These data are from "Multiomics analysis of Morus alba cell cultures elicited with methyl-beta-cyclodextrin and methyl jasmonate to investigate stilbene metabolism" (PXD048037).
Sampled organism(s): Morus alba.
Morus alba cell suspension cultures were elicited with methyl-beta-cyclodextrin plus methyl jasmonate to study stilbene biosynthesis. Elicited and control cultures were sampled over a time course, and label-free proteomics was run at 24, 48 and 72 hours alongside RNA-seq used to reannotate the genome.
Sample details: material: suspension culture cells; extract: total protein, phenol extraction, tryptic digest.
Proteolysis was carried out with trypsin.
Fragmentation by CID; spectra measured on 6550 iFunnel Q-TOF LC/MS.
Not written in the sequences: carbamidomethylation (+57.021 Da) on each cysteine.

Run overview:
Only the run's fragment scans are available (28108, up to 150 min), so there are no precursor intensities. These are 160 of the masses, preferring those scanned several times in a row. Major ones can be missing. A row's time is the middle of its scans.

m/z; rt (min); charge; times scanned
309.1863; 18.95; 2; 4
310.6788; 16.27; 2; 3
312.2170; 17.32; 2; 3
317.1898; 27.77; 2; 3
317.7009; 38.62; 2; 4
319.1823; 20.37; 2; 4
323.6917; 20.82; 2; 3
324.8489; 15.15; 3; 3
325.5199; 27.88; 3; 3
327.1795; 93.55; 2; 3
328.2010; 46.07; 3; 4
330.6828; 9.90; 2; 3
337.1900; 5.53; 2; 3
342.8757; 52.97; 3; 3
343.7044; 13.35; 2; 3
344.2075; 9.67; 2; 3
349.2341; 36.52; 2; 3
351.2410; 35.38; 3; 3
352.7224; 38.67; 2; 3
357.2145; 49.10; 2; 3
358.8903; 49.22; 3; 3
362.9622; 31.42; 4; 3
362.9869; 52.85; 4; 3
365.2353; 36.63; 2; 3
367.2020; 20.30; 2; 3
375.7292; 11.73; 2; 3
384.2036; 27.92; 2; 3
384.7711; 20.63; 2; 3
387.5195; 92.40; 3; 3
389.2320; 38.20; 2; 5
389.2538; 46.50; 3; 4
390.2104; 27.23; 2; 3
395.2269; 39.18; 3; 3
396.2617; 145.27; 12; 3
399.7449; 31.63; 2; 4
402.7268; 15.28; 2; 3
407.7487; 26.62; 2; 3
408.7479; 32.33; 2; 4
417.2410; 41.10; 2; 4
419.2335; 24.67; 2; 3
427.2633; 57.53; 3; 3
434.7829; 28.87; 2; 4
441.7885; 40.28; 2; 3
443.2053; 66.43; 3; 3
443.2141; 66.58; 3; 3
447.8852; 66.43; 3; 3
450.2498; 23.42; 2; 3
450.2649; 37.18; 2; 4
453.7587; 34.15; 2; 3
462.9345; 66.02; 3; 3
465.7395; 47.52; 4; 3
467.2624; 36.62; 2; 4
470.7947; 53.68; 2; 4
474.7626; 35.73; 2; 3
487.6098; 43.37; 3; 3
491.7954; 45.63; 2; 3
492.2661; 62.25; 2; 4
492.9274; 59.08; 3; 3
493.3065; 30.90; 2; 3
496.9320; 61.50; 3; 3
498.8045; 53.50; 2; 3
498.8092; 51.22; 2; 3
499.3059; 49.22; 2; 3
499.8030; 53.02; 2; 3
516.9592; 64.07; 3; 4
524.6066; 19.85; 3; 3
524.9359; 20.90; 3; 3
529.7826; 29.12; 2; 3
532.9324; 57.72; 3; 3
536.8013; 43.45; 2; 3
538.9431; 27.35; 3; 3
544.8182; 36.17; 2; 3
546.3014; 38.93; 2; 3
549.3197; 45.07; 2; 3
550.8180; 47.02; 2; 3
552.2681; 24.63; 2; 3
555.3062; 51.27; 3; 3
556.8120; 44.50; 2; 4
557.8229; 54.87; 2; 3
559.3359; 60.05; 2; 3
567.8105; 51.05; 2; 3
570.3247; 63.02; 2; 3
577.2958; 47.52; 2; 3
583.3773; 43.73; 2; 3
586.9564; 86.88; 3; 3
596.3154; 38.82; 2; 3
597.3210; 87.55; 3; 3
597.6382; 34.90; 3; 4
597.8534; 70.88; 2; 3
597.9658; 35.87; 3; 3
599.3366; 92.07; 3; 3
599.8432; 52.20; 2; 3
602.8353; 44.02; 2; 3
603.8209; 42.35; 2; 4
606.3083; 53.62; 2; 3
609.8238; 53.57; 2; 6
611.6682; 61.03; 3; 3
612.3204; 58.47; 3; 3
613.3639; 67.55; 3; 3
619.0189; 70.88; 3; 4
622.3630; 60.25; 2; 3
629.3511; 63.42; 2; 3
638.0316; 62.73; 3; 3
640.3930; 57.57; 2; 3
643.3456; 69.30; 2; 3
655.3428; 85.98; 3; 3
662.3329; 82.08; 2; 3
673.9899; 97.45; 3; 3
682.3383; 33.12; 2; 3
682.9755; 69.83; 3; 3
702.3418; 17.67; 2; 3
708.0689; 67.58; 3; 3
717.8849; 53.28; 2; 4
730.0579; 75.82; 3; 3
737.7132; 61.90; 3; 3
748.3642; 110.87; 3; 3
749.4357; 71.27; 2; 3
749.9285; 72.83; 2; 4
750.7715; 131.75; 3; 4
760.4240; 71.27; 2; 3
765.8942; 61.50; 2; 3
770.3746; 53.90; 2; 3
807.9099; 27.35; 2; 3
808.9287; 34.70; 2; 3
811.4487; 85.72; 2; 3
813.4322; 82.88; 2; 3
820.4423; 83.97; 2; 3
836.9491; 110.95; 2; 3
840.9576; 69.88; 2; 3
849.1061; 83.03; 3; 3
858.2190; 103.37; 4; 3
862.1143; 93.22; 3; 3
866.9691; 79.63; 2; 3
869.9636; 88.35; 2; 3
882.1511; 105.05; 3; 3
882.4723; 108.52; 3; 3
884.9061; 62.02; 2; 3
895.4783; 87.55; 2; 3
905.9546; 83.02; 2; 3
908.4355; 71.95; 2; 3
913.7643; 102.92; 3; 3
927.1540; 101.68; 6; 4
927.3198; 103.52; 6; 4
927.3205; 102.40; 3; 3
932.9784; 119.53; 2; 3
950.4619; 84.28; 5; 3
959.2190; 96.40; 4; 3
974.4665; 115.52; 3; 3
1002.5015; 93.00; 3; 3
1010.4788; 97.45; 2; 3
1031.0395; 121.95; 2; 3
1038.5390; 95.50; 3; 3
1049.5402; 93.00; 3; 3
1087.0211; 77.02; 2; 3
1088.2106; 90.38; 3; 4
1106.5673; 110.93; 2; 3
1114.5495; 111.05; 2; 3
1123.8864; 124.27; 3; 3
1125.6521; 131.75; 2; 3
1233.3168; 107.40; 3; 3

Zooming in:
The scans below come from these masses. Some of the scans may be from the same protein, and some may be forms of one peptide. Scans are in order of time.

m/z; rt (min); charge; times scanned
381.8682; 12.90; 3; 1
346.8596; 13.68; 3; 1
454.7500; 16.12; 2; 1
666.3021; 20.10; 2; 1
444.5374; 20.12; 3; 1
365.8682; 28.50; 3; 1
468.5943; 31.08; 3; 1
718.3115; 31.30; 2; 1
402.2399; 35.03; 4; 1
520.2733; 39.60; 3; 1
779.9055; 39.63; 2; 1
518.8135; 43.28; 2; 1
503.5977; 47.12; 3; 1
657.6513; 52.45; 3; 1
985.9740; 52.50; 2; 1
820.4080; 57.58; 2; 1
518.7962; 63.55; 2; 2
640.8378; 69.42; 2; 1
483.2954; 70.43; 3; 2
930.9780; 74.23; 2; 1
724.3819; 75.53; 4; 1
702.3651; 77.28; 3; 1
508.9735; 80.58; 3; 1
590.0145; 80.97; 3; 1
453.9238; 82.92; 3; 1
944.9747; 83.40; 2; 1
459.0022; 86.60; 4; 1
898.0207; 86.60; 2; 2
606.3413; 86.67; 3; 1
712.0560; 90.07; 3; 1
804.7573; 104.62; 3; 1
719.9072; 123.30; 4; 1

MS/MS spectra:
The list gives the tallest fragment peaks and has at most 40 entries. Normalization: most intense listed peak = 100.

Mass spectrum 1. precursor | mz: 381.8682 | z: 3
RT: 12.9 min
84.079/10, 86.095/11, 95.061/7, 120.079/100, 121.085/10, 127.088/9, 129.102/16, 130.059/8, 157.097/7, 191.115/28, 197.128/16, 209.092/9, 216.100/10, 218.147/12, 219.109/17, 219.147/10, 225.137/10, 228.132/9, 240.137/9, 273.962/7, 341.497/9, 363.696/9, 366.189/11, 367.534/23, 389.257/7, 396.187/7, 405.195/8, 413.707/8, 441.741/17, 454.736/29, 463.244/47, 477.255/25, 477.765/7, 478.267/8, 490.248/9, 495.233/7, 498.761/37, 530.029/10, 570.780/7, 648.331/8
Identified fragments: no assignments
Rank 1: not identified

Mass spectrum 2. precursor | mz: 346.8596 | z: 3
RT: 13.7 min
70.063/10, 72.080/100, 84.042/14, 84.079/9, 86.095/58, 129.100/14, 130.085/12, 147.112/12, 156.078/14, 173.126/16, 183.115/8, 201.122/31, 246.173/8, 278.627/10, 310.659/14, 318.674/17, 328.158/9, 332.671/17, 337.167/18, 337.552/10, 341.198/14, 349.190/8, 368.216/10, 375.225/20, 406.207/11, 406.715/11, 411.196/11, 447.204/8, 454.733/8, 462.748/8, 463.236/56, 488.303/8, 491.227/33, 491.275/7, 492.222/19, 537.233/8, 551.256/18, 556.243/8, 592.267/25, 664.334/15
Identified fragments:
72.080,immonium V
86.095,immonium L/I
129.100,y1-H2O
130.085,y1-NH3
147.112,y1
332.671,b6++
375.225,y3
463.236,y8++
488.303,y4
551.256,b5
664.334,b6
Rank 1: LNHGELVEK (0.95)
Source protein: 4-hydroxy-3-methylbut-2-enyl diphosphate reductase (A0A0M4K5E2, Morus alba)

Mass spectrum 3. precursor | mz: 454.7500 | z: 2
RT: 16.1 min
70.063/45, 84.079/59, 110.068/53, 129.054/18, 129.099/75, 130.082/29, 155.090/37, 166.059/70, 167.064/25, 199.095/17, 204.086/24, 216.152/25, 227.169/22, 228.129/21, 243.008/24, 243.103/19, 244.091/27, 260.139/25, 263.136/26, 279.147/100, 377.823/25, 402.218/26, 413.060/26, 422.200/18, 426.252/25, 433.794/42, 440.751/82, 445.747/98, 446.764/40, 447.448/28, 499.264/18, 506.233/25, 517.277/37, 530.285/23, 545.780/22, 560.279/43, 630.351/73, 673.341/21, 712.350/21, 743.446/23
Identified fragments:
279.147,b2
445.747,precursor-H2O++
517.277,y5
673.341,b6-H2O
743.446,y7
Rank 1: [Formyl]-HLIQNGAK (0.40)
Source protein: Phosphoglycerate kinase (L484_003011, W9R524, Morus notabilis), if the peptide is right

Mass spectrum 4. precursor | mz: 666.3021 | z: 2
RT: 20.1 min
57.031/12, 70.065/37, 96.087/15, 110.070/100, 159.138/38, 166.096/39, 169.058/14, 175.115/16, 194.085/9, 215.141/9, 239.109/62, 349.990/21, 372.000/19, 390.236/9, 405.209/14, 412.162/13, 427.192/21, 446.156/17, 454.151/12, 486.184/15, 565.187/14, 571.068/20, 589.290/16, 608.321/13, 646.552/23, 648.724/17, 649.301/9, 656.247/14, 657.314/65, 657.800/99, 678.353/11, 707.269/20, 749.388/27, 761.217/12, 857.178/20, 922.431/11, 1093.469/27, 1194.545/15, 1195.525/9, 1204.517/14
Identified fragments:
70.065,immonium P
110.070,immonium H
175.115,y1
239.109,b2
565.187,b6-H2O
657.800,precursor-NH3++
678.353,y6
707.269,b8-H2O
749.388,y7
1093.469,y11
1194.545,y12
Rank 1: HTGDGDAAPSFTR (0.90)
Source protein: Cysteine proteinase inhibitor (L484_024003, W9RNY7, Morus notabilis)

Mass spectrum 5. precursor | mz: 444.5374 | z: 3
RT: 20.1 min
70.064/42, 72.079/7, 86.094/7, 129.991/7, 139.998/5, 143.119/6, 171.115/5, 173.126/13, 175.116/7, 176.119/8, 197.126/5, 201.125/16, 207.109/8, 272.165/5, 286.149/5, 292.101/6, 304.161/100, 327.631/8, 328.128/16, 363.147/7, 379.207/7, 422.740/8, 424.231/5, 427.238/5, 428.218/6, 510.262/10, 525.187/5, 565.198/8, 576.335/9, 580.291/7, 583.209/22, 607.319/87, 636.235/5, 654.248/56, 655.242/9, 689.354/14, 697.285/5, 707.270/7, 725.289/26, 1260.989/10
Identified fragments:
70.064,immonium P
175.116,y1
304.161,y5++
327.631,b7++
363.147,b8++
510.262,y4
565.198,b6-H2O
583.209,b6
607.319,y5
636.235,b7-H2O
654.248,b7
697.285,a8
707.270,b8-H2O
725.289,b8
Rank 1: HTGDGDAAPSFTR (0.90)
Source protein: Cysteine proteinase inhibitor (L484_024003, W9RNY7, Morus notabilis)

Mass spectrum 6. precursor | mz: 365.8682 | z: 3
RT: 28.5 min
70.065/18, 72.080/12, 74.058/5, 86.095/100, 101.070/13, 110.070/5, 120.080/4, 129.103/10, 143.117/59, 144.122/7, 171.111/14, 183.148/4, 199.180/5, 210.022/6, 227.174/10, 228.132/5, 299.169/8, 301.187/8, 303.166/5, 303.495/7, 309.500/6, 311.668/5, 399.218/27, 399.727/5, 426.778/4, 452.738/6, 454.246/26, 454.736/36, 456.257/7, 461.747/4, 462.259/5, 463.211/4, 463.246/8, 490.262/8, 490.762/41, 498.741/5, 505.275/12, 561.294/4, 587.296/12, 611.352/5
Identified fragments:
70.065,immonium P
86.095,immonium L/I
101.070,immonium Q
110.070,immonium H
129.103,y1-H2O
143.117,a2
144.122,a2 isotope
171.111,b2
299.169,b3
399.218,y7++
454.246,y8-H2O++
454.736,y8-NH3++
456.257,y4
463.246,y8++
587.296,y5
Rank 1: GLQPLMTHAK (0.75)
Source protein: Uncharacterized protein (L484_013084, W9RQ59, Morus notabilis), if the peptide is right

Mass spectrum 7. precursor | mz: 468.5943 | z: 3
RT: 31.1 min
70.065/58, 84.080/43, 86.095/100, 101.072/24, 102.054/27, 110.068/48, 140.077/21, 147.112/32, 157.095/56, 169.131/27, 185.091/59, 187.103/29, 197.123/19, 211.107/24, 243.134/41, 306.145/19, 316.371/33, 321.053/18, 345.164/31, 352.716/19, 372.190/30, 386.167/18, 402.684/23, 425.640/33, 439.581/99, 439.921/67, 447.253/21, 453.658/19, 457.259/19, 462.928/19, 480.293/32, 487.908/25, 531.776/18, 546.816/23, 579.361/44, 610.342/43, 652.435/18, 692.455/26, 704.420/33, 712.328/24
Identified fragments:
70.065,immonium P
84.080,immonium K-NH3
86.095,immonium L/I
101.072,immonium Q
102.054,immonium E
147.112,y1
157.095,a2
185.091,b2
386.167,int EGAQ
439.581,y13+++
480.293,y4
579.361,y5
610.342,y12++
692.455,y6
712.328,b8
Rank 1: SPEGAQAALVHPVK (0.90)
Source protein: a variant or close relative of Uncharacterized RNA-binding protein (L484_018683, W9S9W6, Morus notabilis)

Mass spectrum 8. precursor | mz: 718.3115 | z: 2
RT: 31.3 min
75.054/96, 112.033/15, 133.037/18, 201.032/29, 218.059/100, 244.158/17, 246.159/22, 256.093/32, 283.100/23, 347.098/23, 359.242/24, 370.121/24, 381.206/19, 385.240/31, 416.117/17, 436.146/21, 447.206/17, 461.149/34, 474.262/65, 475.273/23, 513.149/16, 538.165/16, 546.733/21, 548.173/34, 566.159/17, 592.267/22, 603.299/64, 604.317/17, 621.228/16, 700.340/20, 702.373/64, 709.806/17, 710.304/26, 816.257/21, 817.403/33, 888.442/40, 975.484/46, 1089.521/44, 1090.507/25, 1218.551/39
Identified fragments:
218.059,b2
246.159,y2
347.098,b3
359.242,y3
461.149,b4
474.262,y4
548.173,b5
603.299,y5
702.373,y6
709.806,precursor-NH3++
710.304,precursor-NH3++ isotope
817.403,y7
888.442,y8
975.484,y9
1089.521,y10
1218.551,y11
Rank 1: GCENSADVEDLAR (0.99)
Source protein: Cysteine proteinase inhibitor (L484_024003, W9RNY7, Morus notabilis)

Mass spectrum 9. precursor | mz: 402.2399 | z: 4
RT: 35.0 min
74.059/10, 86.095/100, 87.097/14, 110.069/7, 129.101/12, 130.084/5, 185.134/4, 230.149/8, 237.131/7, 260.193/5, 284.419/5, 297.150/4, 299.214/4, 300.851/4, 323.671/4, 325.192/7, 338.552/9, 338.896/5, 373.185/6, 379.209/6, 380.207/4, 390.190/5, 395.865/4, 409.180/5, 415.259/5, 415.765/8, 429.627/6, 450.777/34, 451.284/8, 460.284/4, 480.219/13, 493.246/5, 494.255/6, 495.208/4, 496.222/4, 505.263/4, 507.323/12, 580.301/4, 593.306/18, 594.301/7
Identified fragments:
74.059,y1++
86.095,immonium L/I
87.097,immonium L/I isotope
110.069,immonium H
129.101,y1-H2O
230.149,y4++
237.131,b2
297.150,b6++
300.851,y8+++
338.552,y9+++
380.207,b8-H2O++
409.180,b4
415.259,y7++
450.777,y8++
480.219,b5
507.323,y9++
593.306,b6
Rank 1: HVDGALLALKEPSKK (0.99)
Source protein: Uncharacterized RNA-binding protein (L484_018683, W9S9W6, Morus notabilis)

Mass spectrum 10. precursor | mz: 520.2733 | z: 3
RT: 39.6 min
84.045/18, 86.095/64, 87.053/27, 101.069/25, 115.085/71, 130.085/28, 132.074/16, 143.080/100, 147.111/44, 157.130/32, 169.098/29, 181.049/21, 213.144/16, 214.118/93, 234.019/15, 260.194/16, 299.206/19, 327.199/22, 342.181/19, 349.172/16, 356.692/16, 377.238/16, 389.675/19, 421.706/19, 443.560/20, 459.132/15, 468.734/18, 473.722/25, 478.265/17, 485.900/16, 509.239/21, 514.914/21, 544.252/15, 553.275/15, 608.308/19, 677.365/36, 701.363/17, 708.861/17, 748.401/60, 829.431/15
Identified fragments:
86.095,immonium L/I
87.053,immonium N
101.069,immonium Q
115.085,a2
130.085,y1-NH3
143.080,b2
147.111,y1
214.118,b3
260.194,y2
299.206,a4
327.199,b4
478.265,y4
677.365,y6
708.861,y14++
748.401,y7
Rank 1: AAAIGANNQAAQSMLK (0.99)
Source protein: Proteasome subunit alpha type (L484_017207, W9R3I6, Morus notabilis)

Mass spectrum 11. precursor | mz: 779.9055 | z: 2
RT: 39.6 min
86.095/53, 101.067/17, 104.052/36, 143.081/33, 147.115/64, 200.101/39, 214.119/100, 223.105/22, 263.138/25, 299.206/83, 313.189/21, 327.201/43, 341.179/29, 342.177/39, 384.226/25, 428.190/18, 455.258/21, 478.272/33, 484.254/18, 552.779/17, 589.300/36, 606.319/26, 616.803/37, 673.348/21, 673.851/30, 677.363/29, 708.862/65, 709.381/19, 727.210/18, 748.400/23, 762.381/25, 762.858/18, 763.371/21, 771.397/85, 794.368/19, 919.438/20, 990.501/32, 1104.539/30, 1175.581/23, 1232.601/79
The same neutral mass as scan 10, in a different charge state and at about the same time. The peaks in common include that scan's b2, b3, b4, y1, y4, y6, y7 and y14++.
Identified fragments:
86.095,immonium L/I
104.052,immonium M
143.081,b2
147.115,y1
200.101,int QA
214.119,b3
299.206,a4
327.201,b4
384.226,b5
428.190,int ANNQ
455.258,b6
478.272,y4
552.779,y10++
589.300,y5-NH3
606.319,y5
616.803,y12++
673.348,y13++
673.851,y13++ isotope
677.363,y6
708.862,y14++
748.400,y7
771.397,precursor-NH3++
794.368,b9-NH3
990.501,y9
1104.539,y10
1175.581,y11
1232.601,y12
Rank 1: AAAIGANNQAAQSMLK (0.99)
Source protein: Proteasome subunit alpha type (L484_017207, W9R3I6, Morus notabilis)

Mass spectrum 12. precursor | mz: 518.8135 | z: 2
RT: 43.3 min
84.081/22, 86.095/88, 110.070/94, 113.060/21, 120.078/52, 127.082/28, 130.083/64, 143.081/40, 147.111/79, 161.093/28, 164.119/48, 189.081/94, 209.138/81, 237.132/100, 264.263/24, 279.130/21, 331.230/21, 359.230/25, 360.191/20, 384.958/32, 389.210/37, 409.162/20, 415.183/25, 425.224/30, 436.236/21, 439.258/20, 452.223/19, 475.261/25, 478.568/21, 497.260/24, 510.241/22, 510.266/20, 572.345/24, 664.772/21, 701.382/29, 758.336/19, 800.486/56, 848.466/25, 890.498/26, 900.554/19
Identified fragments:
84.081,immonium K-NH3
86.095,immonium L/I
110.070,immonium H
130.083,y1-NH3
147.111,y1
209.138,a2
237.132,b2
331.230,y3
389.210,b8++
800.486,y8
890.498,b9
Rank 1: HVDGALLALK (0.90)
Source protein: Uncharacterized RNA-binding protein (L484_018683, W9S9W6, Morus notabilis)

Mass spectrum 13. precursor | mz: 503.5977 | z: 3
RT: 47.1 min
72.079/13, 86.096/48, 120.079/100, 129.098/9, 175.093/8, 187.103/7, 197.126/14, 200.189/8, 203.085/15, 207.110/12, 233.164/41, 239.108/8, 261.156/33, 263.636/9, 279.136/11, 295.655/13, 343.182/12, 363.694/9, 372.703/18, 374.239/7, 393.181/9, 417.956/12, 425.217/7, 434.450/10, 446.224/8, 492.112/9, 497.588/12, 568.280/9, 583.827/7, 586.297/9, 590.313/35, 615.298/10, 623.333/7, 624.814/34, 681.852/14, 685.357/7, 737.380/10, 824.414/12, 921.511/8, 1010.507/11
Identified fragments:
72.079,immonium V
86.096,immonium L/I
120.079,immonium F
233.164,a2
261.156,b2
343.182,b6++
374.239,y3
497.588,precursor-H2O+++
568.280,b10++
586.297,b5
590.313,y5
624.814,b11++
685.357,b6
737.380,y6
824.414,y7
1010.507,y9
Rank 1: FITHSVSFSEINK (0.99)
Source protein: Alcohol dehydrogenase 1 (L484_000865, W9SL73, Morus notabilis)

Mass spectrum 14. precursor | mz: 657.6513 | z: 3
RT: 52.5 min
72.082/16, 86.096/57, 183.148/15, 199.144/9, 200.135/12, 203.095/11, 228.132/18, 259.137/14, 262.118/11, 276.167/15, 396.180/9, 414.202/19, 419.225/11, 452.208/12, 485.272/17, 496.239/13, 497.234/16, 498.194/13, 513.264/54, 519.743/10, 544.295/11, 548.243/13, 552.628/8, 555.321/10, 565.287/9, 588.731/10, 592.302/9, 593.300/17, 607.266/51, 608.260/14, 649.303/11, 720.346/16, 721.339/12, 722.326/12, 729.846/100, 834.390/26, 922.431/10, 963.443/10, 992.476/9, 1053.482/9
Identified fragments:
72.082,immonium V
86.096,immonium L/I
228.132,int LN
259.137,y2-NH3
276.167,y2
396.180,b4-H2O
414.202,b4
485.272,a5
496.239,b5-NH3
497.234,int PLGDN
513.264,b5
592.302,b6-H2O
593.300,b6-NH3
607.266,y5
720.346,y6
721.339,y13-NH3++
729.846,y13++
834.390,y7
992.476,b10-NH3
Rank 1: ADLNVPLGDNQNITDDTR (0.90)
Source protein: Phosphoglycerate kinase (L484_003011, W9R524, Morus notabilis)

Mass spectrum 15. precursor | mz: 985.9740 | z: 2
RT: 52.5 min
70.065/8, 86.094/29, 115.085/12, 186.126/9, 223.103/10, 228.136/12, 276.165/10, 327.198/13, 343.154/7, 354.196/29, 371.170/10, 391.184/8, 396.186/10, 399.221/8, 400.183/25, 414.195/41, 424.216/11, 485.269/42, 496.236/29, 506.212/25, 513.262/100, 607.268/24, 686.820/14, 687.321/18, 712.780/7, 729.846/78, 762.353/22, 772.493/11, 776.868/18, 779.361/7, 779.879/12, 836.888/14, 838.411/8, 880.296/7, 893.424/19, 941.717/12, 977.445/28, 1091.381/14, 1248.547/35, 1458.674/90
Same neutral mass as scan 14, in a different charge state and at about the same time. The peaks in common include that scan's b4, b5, y2, y5 and y13++.
Identified fragments:
70.065,immonium P
86.094,immonium L/I
276.165,y2
327.198,int LNV
391.184,y3
396.186,b4-H2O
400.183,int LGDN
414.195,b4
485.269,a5
496.236,b5-NH3
506.212,y4
513.262,b5
607.268,y5
729.846,y13++
779.361,y14++
977.445,precursor-NH3++
1248.547,y11
1458.674,y13
Rank 1: ADLNVPLGDNQNITDDTR (0.90)
Source protein: Phosphoglycerate kinase (L484_003011, W9R524, Morus notabilis)

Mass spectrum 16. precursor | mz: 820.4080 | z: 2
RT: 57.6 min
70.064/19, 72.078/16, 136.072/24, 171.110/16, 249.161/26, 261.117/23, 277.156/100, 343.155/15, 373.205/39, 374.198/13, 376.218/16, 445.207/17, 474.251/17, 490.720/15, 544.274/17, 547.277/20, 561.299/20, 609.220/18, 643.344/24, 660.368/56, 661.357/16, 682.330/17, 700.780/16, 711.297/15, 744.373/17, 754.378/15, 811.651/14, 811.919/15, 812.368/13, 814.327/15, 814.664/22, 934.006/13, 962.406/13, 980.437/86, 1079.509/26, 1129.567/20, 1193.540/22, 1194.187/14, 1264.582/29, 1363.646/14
Identified fragments:
70.064,immonium P
72.078,immonium V
136.072,immonium Y
171.110,int VA
249.161,a2
277.156,b2
373.205,y3
376.218,b3
474.251,y4
490.720,y8++
544.274,b5-NH3
561.299,b5
643.344,b6-NH3
660.368,b6
682.330,y12++
962.406,y8-H2O
980.437,y8
1079.509,y9
1193.540,y10
1264.582,y11
1363.646,y12
Rank 1: IYVANVPYDMTPEK (0.99)
Source protein: Uncharacterized RNA-binding protein (L484_018683, W9S9W6, Morus notabilis)

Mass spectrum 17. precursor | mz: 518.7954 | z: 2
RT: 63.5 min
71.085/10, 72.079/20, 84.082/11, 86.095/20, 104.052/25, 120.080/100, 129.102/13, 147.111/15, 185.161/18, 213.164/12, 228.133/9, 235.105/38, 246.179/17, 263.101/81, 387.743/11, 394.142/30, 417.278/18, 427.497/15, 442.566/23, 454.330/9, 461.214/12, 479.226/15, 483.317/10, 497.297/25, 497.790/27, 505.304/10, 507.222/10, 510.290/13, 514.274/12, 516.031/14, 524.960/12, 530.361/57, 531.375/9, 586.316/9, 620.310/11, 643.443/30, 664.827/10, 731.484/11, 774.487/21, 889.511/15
Identified fragments:
72.079,immonium V
86.095,immonium L/I
104.052,immonium M
120.080,immonium F
129.102,y1-H2O
147.111,y1
235.105,a2
246.179,y2
263.101,b2
387.743,y6++
394.142,b3
417.278,y3
479.226,a4
507.222,b4
530.361,y4
620.310,b5
643.443,y5
774.487,y6
889.511,y7
Rank 1: FDMILK[Carbamyl]VK (0.90)
Source protein: Cysteine proteinase inhibitor (L484_024003, W9RNY7, Morus notabilis)

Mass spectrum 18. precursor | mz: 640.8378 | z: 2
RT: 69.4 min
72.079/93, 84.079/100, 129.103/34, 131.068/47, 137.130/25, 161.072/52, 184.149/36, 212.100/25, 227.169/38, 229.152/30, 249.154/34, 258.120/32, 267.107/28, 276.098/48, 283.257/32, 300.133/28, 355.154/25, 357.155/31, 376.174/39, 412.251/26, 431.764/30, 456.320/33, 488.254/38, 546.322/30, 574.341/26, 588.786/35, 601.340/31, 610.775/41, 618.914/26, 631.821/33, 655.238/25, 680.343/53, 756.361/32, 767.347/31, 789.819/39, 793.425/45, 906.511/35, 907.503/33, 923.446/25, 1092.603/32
Identified fragments:
72.079,immonium V
161.072,a2
276.098,b3
357.155,b4-H2O
488.254,b5
601.340,b6
631.821,precursor-H2O++
680.343,y6
793.425,y7
906.511,y8
1092.603,y10
Rank 1: GMSVLIFEASAR (0.90)
Source protein: Uncharacterized protein (L484_013084, W9RQ59, Morus notabilis)

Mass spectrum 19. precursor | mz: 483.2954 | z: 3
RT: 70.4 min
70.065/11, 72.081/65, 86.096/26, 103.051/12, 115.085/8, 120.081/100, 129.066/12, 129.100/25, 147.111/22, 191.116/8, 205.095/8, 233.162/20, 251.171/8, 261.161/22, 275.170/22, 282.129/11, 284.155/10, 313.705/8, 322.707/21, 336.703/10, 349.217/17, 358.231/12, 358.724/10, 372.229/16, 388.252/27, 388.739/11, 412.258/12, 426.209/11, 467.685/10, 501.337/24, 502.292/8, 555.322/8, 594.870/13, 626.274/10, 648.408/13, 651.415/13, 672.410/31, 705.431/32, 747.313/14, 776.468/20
Identified fragments:
70.065,immonium P
72.081,immonium V
86.096,immonium L/I
120.081,immonium F
129.066,int AG
147.111,y1
205.095,int GF
233.162,a2
251.171,y4++
261.161,b2
275.170,y2
336.703,b6++
372.229,b7++
388.252,y3
388.739,y7++
412.258,int KPSV
501.337,y4
555.322,b5-H2O
648.408,y5
672.410,b6
705.431,y6
776.468,y7
Rank 1: FLKPSVAGFLLQK (0.99)
Source protein: Phosphoglycerate kinase (L484_003011, W9R524, Morus notabilis)

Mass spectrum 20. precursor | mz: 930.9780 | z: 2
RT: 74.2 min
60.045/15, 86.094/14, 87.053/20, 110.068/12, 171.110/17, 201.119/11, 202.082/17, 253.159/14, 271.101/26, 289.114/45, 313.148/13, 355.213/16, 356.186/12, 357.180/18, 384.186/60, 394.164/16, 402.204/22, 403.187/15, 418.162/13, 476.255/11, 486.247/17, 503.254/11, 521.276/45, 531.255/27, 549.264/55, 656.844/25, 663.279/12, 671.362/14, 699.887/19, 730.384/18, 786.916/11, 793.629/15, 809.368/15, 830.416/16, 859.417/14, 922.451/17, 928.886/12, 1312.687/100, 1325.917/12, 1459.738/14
Identified fragments:
60.045,a1
86.094,immonium L/I
110.068,immonium H
202.082,b2
271.101,b3-H2O
289.114,b3
355.213,y3
384.186,b4-H2O
402.204,b4
521.276,int LFPY
531.255,b5-H2O
549.264,b5
656.844,y11++
730.384,y12++
786.916,y13++
809.368,b7
922.451,precursor-NH3++
1312.687,y11
1459.738,y12
Rank 1: SNSLFPYELQEVVHAK (0.90)
Source protein: Cysteine proteinase inhibitor (L484_024003, W9RNY7, Morus notabilis)

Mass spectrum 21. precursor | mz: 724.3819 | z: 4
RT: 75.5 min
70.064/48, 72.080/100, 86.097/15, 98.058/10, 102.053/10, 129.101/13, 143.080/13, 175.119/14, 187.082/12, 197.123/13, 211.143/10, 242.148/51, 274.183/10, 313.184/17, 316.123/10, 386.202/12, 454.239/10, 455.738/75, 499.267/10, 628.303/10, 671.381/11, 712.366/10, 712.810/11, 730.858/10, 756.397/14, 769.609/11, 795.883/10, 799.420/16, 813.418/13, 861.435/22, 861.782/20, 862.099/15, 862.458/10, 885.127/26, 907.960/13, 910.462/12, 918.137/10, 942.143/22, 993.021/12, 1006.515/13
Identified fragments:
70.064,immonium P
72.080,immonium V
86.097,immonium L/I
102.053,immonium E
143.080,b2
175.119,y1
211.143,int PL
242.148,b3
274.183,y2
313.184,b4
316.123,int WE
386.202,y3-NH3
455.738,y8++
499.267,b5
628.303,b6
756.397,y21+++
799.420,y22+++
813.418,y7
861.435,y23+++
885.127,y24+++
907.960,b17++
910.462,y8
918.137,y25+++
993.021,b19++
Rank 1: AAVAWEAGKPLVIEEVEVAPPQANEVR + a sodium ion in place of a proton (+21.982 Da) (site open) (0.40)
Source protein: Alcohol dehydrogenase 1 (L484_000865, W9SL73, Morus notabilis), if the peptide is right

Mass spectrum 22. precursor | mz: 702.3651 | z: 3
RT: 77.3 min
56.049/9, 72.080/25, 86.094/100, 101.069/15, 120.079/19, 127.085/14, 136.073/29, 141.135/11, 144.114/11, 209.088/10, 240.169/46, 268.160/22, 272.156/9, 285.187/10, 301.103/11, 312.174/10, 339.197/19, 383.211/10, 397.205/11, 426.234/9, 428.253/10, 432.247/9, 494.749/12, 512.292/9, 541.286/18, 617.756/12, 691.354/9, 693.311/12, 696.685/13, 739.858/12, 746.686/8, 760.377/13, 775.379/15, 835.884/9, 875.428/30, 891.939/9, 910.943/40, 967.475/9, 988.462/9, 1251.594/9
Identified fragments:
72.080,immonium V
86.094,immonium L/I
120.079,immonium F
136.073,immonium Y
144.114,a1
268.160,b2-NH3
285.187,b2
312.174,y2
339.197,b3-NH3
383.211,y3
426.234,b4-NH3
428.253,b8++
541.286,y5
696.685,precursor-NH3+++
739.858,y13++
775.379,y14++
875.428,y16++
910.943,y17++
967.475,y18++
988.462,y9
Rank 1: K[Carbamyl]LASLADLYVNDAFGTAHR (0.90)
Source protein: Phosphoglycerate kinase (L484_003011, W9R524, Morus notabilis)

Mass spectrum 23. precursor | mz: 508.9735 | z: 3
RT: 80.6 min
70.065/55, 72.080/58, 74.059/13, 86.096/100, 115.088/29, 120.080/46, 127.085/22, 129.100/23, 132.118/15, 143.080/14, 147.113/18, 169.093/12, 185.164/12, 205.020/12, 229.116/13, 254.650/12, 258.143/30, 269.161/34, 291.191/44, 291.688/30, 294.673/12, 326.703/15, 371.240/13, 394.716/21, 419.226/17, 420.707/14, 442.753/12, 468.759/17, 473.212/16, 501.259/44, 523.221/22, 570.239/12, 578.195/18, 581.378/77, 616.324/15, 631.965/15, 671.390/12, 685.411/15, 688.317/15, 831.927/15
Identified fragments: no assignments
Rank 1: none found

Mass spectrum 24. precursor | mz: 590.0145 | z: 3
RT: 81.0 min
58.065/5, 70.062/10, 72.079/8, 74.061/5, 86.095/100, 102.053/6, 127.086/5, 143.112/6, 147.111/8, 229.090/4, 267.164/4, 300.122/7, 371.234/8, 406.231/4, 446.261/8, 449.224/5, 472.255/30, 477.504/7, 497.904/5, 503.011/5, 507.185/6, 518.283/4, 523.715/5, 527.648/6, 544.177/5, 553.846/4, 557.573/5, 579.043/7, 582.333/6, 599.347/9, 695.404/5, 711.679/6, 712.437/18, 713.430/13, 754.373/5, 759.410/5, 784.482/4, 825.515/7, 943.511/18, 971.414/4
Identified fragments:
70.062,immonium P
72.079,immonium V
74.061,y1++
86.095,immonium L/I
147.111,y1
446.261,y4
472.255,y9++
582.333,b6-NH3
599.347,b6
695.404,b7-NH3
712.437,b7
759.410,y7
825.515,b8
943.511,y9
Rank 1: AK[Carbamyl]GVSLLLPSDVVIADK (0.20); [Carbamyl]-AKGVSLLLPSDVVIADK (0.15)
These differ only in where the modification sits.
Source protein: Phosphoglycerate kinase (L484_003011, W9R524, Morus notabilis), if the peptide is right

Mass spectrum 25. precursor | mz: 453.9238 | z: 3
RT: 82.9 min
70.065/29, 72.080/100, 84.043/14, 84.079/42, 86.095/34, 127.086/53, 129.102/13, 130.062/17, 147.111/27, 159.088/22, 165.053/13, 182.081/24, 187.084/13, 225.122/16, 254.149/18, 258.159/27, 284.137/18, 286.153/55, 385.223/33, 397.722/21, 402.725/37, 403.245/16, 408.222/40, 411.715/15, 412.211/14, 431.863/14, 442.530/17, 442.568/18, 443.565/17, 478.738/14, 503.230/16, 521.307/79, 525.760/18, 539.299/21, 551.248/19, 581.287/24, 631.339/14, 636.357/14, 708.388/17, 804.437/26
Identified fragments:
70.065,immonium P
72.080,immonium V
84.079,immonium K-NH3
86.095,immonium L/I
129.102,y1-H2O
147.111,y1
258.159,a2
284.137,int PW
286.153,b2
385.223,b3
402.725,y6++
408.222,y3
411.715,b6-NH3++
521.307,y4
539.299,b4-NH3
636.357,b5-NH3
804.437,y6
Rank 1: VWVK[Carbamyl]PWLNFK (0.90)
Source protein: Cysteine proteinase inhibitor (L484_024003, W9RNY7, Morus notabilis)

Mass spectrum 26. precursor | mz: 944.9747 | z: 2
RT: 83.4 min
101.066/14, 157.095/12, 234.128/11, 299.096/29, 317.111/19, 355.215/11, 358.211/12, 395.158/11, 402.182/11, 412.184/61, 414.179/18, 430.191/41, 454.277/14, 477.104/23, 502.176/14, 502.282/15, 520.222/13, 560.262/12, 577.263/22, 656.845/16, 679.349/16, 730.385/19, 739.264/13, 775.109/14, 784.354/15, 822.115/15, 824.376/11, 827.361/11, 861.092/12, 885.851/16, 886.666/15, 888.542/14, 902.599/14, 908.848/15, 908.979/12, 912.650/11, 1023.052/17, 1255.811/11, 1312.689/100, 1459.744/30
Identified fragments:
299.096,b3-H2O
317.111,b3
355.215,y3
358.211,int LFP
412.184,b4-H2O
430.191,b4
454.277,y4
577.263,b5
656.845,y11++
730.385,y12++
1312.689,y11
1459.744,y12
Rank 1: [Formyl]-SNSLFPYELQEVVHAK (0.35)
Source protein: Cysteine proteinase inhibitor (L484_024003, W9RNY7, Morus notabilis), if the peptide is right

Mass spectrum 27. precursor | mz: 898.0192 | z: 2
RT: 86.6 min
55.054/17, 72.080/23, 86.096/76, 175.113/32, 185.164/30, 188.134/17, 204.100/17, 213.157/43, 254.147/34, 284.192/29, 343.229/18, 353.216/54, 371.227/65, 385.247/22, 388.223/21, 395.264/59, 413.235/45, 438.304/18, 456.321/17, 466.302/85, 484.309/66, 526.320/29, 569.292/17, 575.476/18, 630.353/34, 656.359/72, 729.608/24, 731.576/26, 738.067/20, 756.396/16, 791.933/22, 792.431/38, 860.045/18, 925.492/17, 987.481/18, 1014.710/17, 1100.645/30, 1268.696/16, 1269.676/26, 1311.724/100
Identified fragments:
72.080,immonium V
86.096,immonium L/I
185.164,a2
213.157,b2
284.192,b3
343.229,a4
353.216,b4-H2O
371.227,b4
388.223,y3
466.302,b5-H2O
484.309,b5
630.353,y5
656.359,y12++
791.933,y15++
792.431,y15++ isotope
1311.724,y12
Rank 1: LVASLPDGSVLLLENVR (0.90)
Source protein: Phosphoglycerate kinase (L484_003011, W9R524, Morus notabilis)

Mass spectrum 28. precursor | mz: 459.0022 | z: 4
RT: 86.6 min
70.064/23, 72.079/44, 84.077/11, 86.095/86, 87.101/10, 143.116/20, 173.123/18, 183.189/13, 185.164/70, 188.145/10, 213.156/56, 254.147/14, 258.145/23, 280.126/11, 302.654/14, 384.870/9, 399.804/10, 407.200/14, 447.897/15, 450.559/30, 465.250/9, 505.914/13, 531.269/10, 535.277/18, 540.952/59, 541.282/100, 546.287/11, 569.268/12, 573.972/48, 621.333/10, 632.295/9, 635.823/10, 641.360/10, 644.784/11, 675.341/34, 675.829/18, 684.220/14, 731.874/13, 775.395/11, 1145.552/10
Identified fragments: no assignments
Rank 1: not identified

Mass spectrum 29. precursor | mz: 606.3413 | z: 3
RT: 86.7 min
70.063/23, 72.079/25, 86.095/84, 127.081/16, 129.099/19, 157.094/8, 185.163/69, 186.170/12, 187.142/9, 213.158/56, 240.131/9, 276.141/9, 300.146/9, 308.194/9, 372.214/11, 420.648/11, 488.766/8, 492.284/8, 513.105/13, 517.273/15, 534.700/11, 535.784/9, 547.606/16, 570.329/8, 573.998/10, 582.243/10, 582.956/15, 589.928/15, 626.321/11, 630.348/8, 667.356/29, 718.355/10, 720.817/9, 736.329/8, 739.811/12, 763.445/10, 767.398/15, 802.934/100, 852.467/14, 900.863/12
Identified fragments:
70.063,immonium P
72.079,immonium V
86.095,immonium L/I
185.163,a2
213.158,b2
517.273,y4
630.348,y5
667.356,y12++
802.934,y15++
852.467,y16++
Rank 1: LVASLPDGSVLLLENVR, carrying a sodium ion in place of a proton (+21.982 Da) at an undetermined site (0.25)
Source protein: Phosphoglycerate kinase (L484_003011, W9R524, Morus notabilis), if the peptide is right

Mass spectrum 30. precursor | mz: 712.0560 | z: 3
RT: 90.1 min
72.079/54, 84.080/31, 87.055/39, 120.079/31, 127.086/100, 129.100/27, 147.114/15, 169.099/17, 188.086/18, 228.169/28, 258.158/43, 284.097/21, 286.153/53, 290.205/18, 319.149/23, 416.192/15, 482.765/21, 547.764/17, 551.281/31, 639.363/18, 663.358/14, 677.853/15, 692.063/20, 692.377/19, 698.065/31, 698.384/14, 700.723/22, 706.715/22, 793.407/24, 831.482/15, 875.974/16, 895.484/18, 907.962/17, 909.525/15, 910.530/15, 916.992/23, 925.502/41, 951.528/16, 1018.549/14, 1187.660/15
Identified fragments:
72.079,immonium V
84.080,immonium K-NH3
87.055,immonium N
120.079,immonium F
129.100,y1-H2O
147.114,y1
258.158,a2
286.153,b2
482.765,y7++
551.281,y4
793.407,y6
909.525,b7
910.530,b7 isotope
Rank 1: VWVKPWLNFK[Carbamyl]ELQEFK (0.40)
Source protein: Cysteine proteinase inhibitor (L484_024003, W9RNY7, Morus notabilis), if the peptide is right

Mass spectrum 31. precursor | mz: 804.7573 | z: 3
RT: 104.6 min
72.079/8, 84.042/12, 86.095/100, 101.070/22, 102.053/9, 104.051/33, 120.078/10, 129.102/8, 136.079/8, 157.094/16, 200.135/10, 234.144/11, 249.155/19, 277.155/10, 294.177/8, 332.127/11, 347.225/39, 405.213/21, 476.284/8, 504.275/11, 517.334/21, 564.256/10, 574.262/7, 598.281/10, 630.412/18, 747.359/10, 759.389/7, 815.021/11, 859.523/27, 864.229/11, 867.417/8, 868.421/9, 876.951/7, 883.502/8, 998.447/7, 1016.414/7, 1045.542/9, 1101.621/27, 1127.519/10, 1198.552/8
Identified fragments:
72.079,immonium V
86.095,immonium L/I
101.070,immonium Q
102.053,immonium E
104.051,immonium M
129.102,y1-H2O
234.144,y2
249.155,a2
277.155,b2
332.127,int AME
347.225,y3
405.213,b3
476.284,a4
504.275,b4
517.334,y5
630.412,y6
859.523,y9
867.417,b7
868.421,b7 isotope
998.447,b8
1101.621,y12
1127.519,b9
1198.552,b10
Rank 1: LYQVEYAMEAIGNAGTAIGILSK (0.99)
Source protein: Proteasome subunit alpha type (L484_017207, W9R3I6, Morus notabilis)

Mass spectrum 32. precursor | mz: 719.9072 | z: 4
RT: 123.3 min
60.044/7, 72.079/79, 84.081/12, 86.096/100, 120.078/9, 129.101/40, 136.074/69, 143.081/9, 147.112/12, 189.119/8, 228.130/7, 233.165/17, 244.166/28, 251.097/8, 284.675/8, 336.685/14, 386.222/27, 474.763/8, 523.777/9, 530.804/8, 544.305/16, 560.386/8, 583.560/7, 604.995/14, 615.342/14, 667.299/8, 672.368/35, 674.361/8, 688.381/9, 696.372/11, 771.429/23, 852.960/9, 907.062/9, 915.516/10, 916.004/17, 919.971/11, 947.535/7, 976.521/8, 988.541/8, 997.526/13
Identified fragments:
60.044,immonium S
72.079,immonium V
84.081,immonium K-NH3
86.096,immonium L/I
120.078,immonium F
129.101,y1-H2O
136.074,immonium Y
147.112,y1
233.165,a2
244.166,y2
336.685,y7++
386.222,y8++
530.804,b10++
544.305,y5
615.342,y6
672.368,y7
771.429,y8
915.516,b16++
947.535,b9
988.541,b17-NH3++
Rank 1: FLKPSVAGFLLQK[Carbamyl]ELDYLVGAVSNPK (0.30); FLK[Carbamyl]PSVAGFLLQKELDYLVGAVSNPK (0.05)
These differ only in where the modification sits.
Source protein: Phosphoglycerate kinase (L484_003011, W9R524, Morus notabilis), if the peptide is right

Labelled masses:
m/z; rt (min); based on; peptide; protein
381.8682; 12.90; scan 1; unknown; -
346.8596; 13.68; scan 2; LNHGELVEK; 4-hydroxy-3-methylbut-2-enyl diphosphate reductase (A0A0M4K5E2)
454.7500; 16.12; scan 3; [Formyl]-HLIQNGAK (only a guess); Phosphoglycerate kinase (W9R524), if the peptide is right
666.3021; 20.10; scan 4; HTGDGDAAPSFTR; Cysteine proteinase inhibitor (W9RNY7)
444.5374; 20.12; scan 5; HTGDGDAAPSFTR; Cysteine proteinase inhibitor (W9RNY7)
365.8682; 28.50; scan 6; GLQPLMTHAK (uncertain); Uncharacterized protein (W9RQ59), if the peptide is right
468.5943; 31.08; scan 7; SPEGAQAALVHPVK; a variant or close relative of Uncharacterized RNA-binding protein (W9S9W6)
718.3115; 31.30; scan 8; GCENSADVEDLAR; Cysteine proteinase inhibitor (W9RNY7)
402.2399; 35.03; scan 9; HVDGALLALKEPSKK; Uncharacterized RNA-binding protein (W9S9W6)
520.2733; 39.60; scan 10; AAAIGANNQAAQSMLK; Proteasome subunit alpha type (W9R3I6)
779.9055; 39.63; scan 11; AAAIGANNQAAQSMLK; Proteasome subunit alpha type (W9R3I6)
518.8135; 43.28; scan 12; HVDGALLALK; Uncharacterized RNA-binding protein (W9S9W6)
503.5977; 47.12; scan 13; FITHSVSFSEINK; Alcohol dehydrogenase 1 (W9SL73)
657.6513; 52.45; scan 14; ADLNVPLGDNQNITDDTR; Phosphoglycerate kinase (W9R524)
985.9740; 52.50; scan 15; ADLNVPLGDNQNITDDTR; Phosphoglycerate kinase (W9R524)
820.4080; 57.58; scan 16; IYVANVPYDMTPEK; Uncharacterized RNA-binding protein (W9S9W6)
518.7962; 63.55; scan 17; FDMILK[Carbamyl]VK; Cysteine proteinase inhibitor (W9RNY7)
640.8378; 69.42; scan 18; GMSVLIFEASAR; Uncharacterized protein (W9RQ59)
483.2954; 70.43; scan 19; FLKPSVAGFLLQK; Phosphoglycerate kinase (W9R524)
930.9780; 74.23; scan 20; SNSLFPYELQEVVHAK; Cysteine proteinase inhibitor (W9RNY7)
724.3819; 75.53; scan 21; AAVAWEAGKPLVIEEVEVAPPQANEVR + a sodium ion in place of a proton (+21.982 Da) (site open) (only a guess); Alcohol dehydrogenase 1 (W9SL73), if the peptide is right
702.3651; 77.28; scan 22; K[Carbamyl]LASLADLYVNDAFGTAHR; Phosphoglycerate kinase (W9R524)
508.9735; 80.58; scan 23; unknown; -
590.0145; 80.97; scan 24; AK[Carbamyl]GVSLLLPSDVVIADK (only a guess); Phosphoglycerate kinase (W9R524), if the peptide is right
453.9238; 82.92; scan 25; VWVK[Carbamyl]PWLNFK; Cysteine proteinase inhibitor (W9RNY7)
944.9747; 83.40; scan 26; [Formyl]-SNSLFPYELQEVVHAK (only a guess); Cysteine proteinase inhibitor (W9RNY7), if the peptide is right
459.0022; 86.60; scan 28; unknown; -
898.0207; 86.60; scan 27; LVASLPDGSVLLLENVR; Phosphoglycerate kinase (W9R524)
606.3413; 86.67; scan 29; LVASLPDGSVLLLENVR and a sodium ion in place of a proton (+21.982 Da), position not fixed by the fragments (only a guess); Phosphoglycerate kinase (W9R524), if the peptide is right
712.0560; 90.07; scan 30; VWVKPWLNFK[Carbamyl]ELQEFK (only a guess); Cysteine proteinase inhibitor (W9RNY7), if the peptide is right
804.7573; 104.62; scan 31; LYQVEYAMEAIGNAGTAIGILSK; Proteasome subunit alpha type (W9R3I6)
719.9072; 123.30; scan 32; FLKPSVAGFLLQK[Carbamyl]ELDYLVGAVSNPK (only a guess); Phosphoglycerate kinase (W9R524), if the peptide is right

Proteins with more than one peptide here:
- Scans 4, 5, 8, 17, 20 and 25: 5 peptides of Cysteine proteinase inhibitor (L484_024003, W9RNY7, Morus notabilis). These scans cover residues 47-59, 110-119, 126-138, 177-192 and 202-209 of its 239 residues. Scans 26 and 30 may belong here too.
- Scans 7, 9, 12 and 16: 4 peptides of Uncharacterized RNA-binding protein (L484_018683, W9S9W6, Morus notabilis) or of its close relatives.
- Scans 10, 11 and 31: 2 peptides of Proteasome subunit alpha type (L484_017207, W9R3I6, Morus notabilis). These scans cover residues 18-40 and 161-176 of its 250 residues.
- Scans 14, 15, 19, 22 and 27: 4 peptides of Phosphoglycerate kinase (L484_003011, W9R524, Morus notabilis). These scans cover residues 96-113, 178-194, 209-227 and 238-250 of its 478 residues. Scans 3, 24, 29 and 32 may belong here too.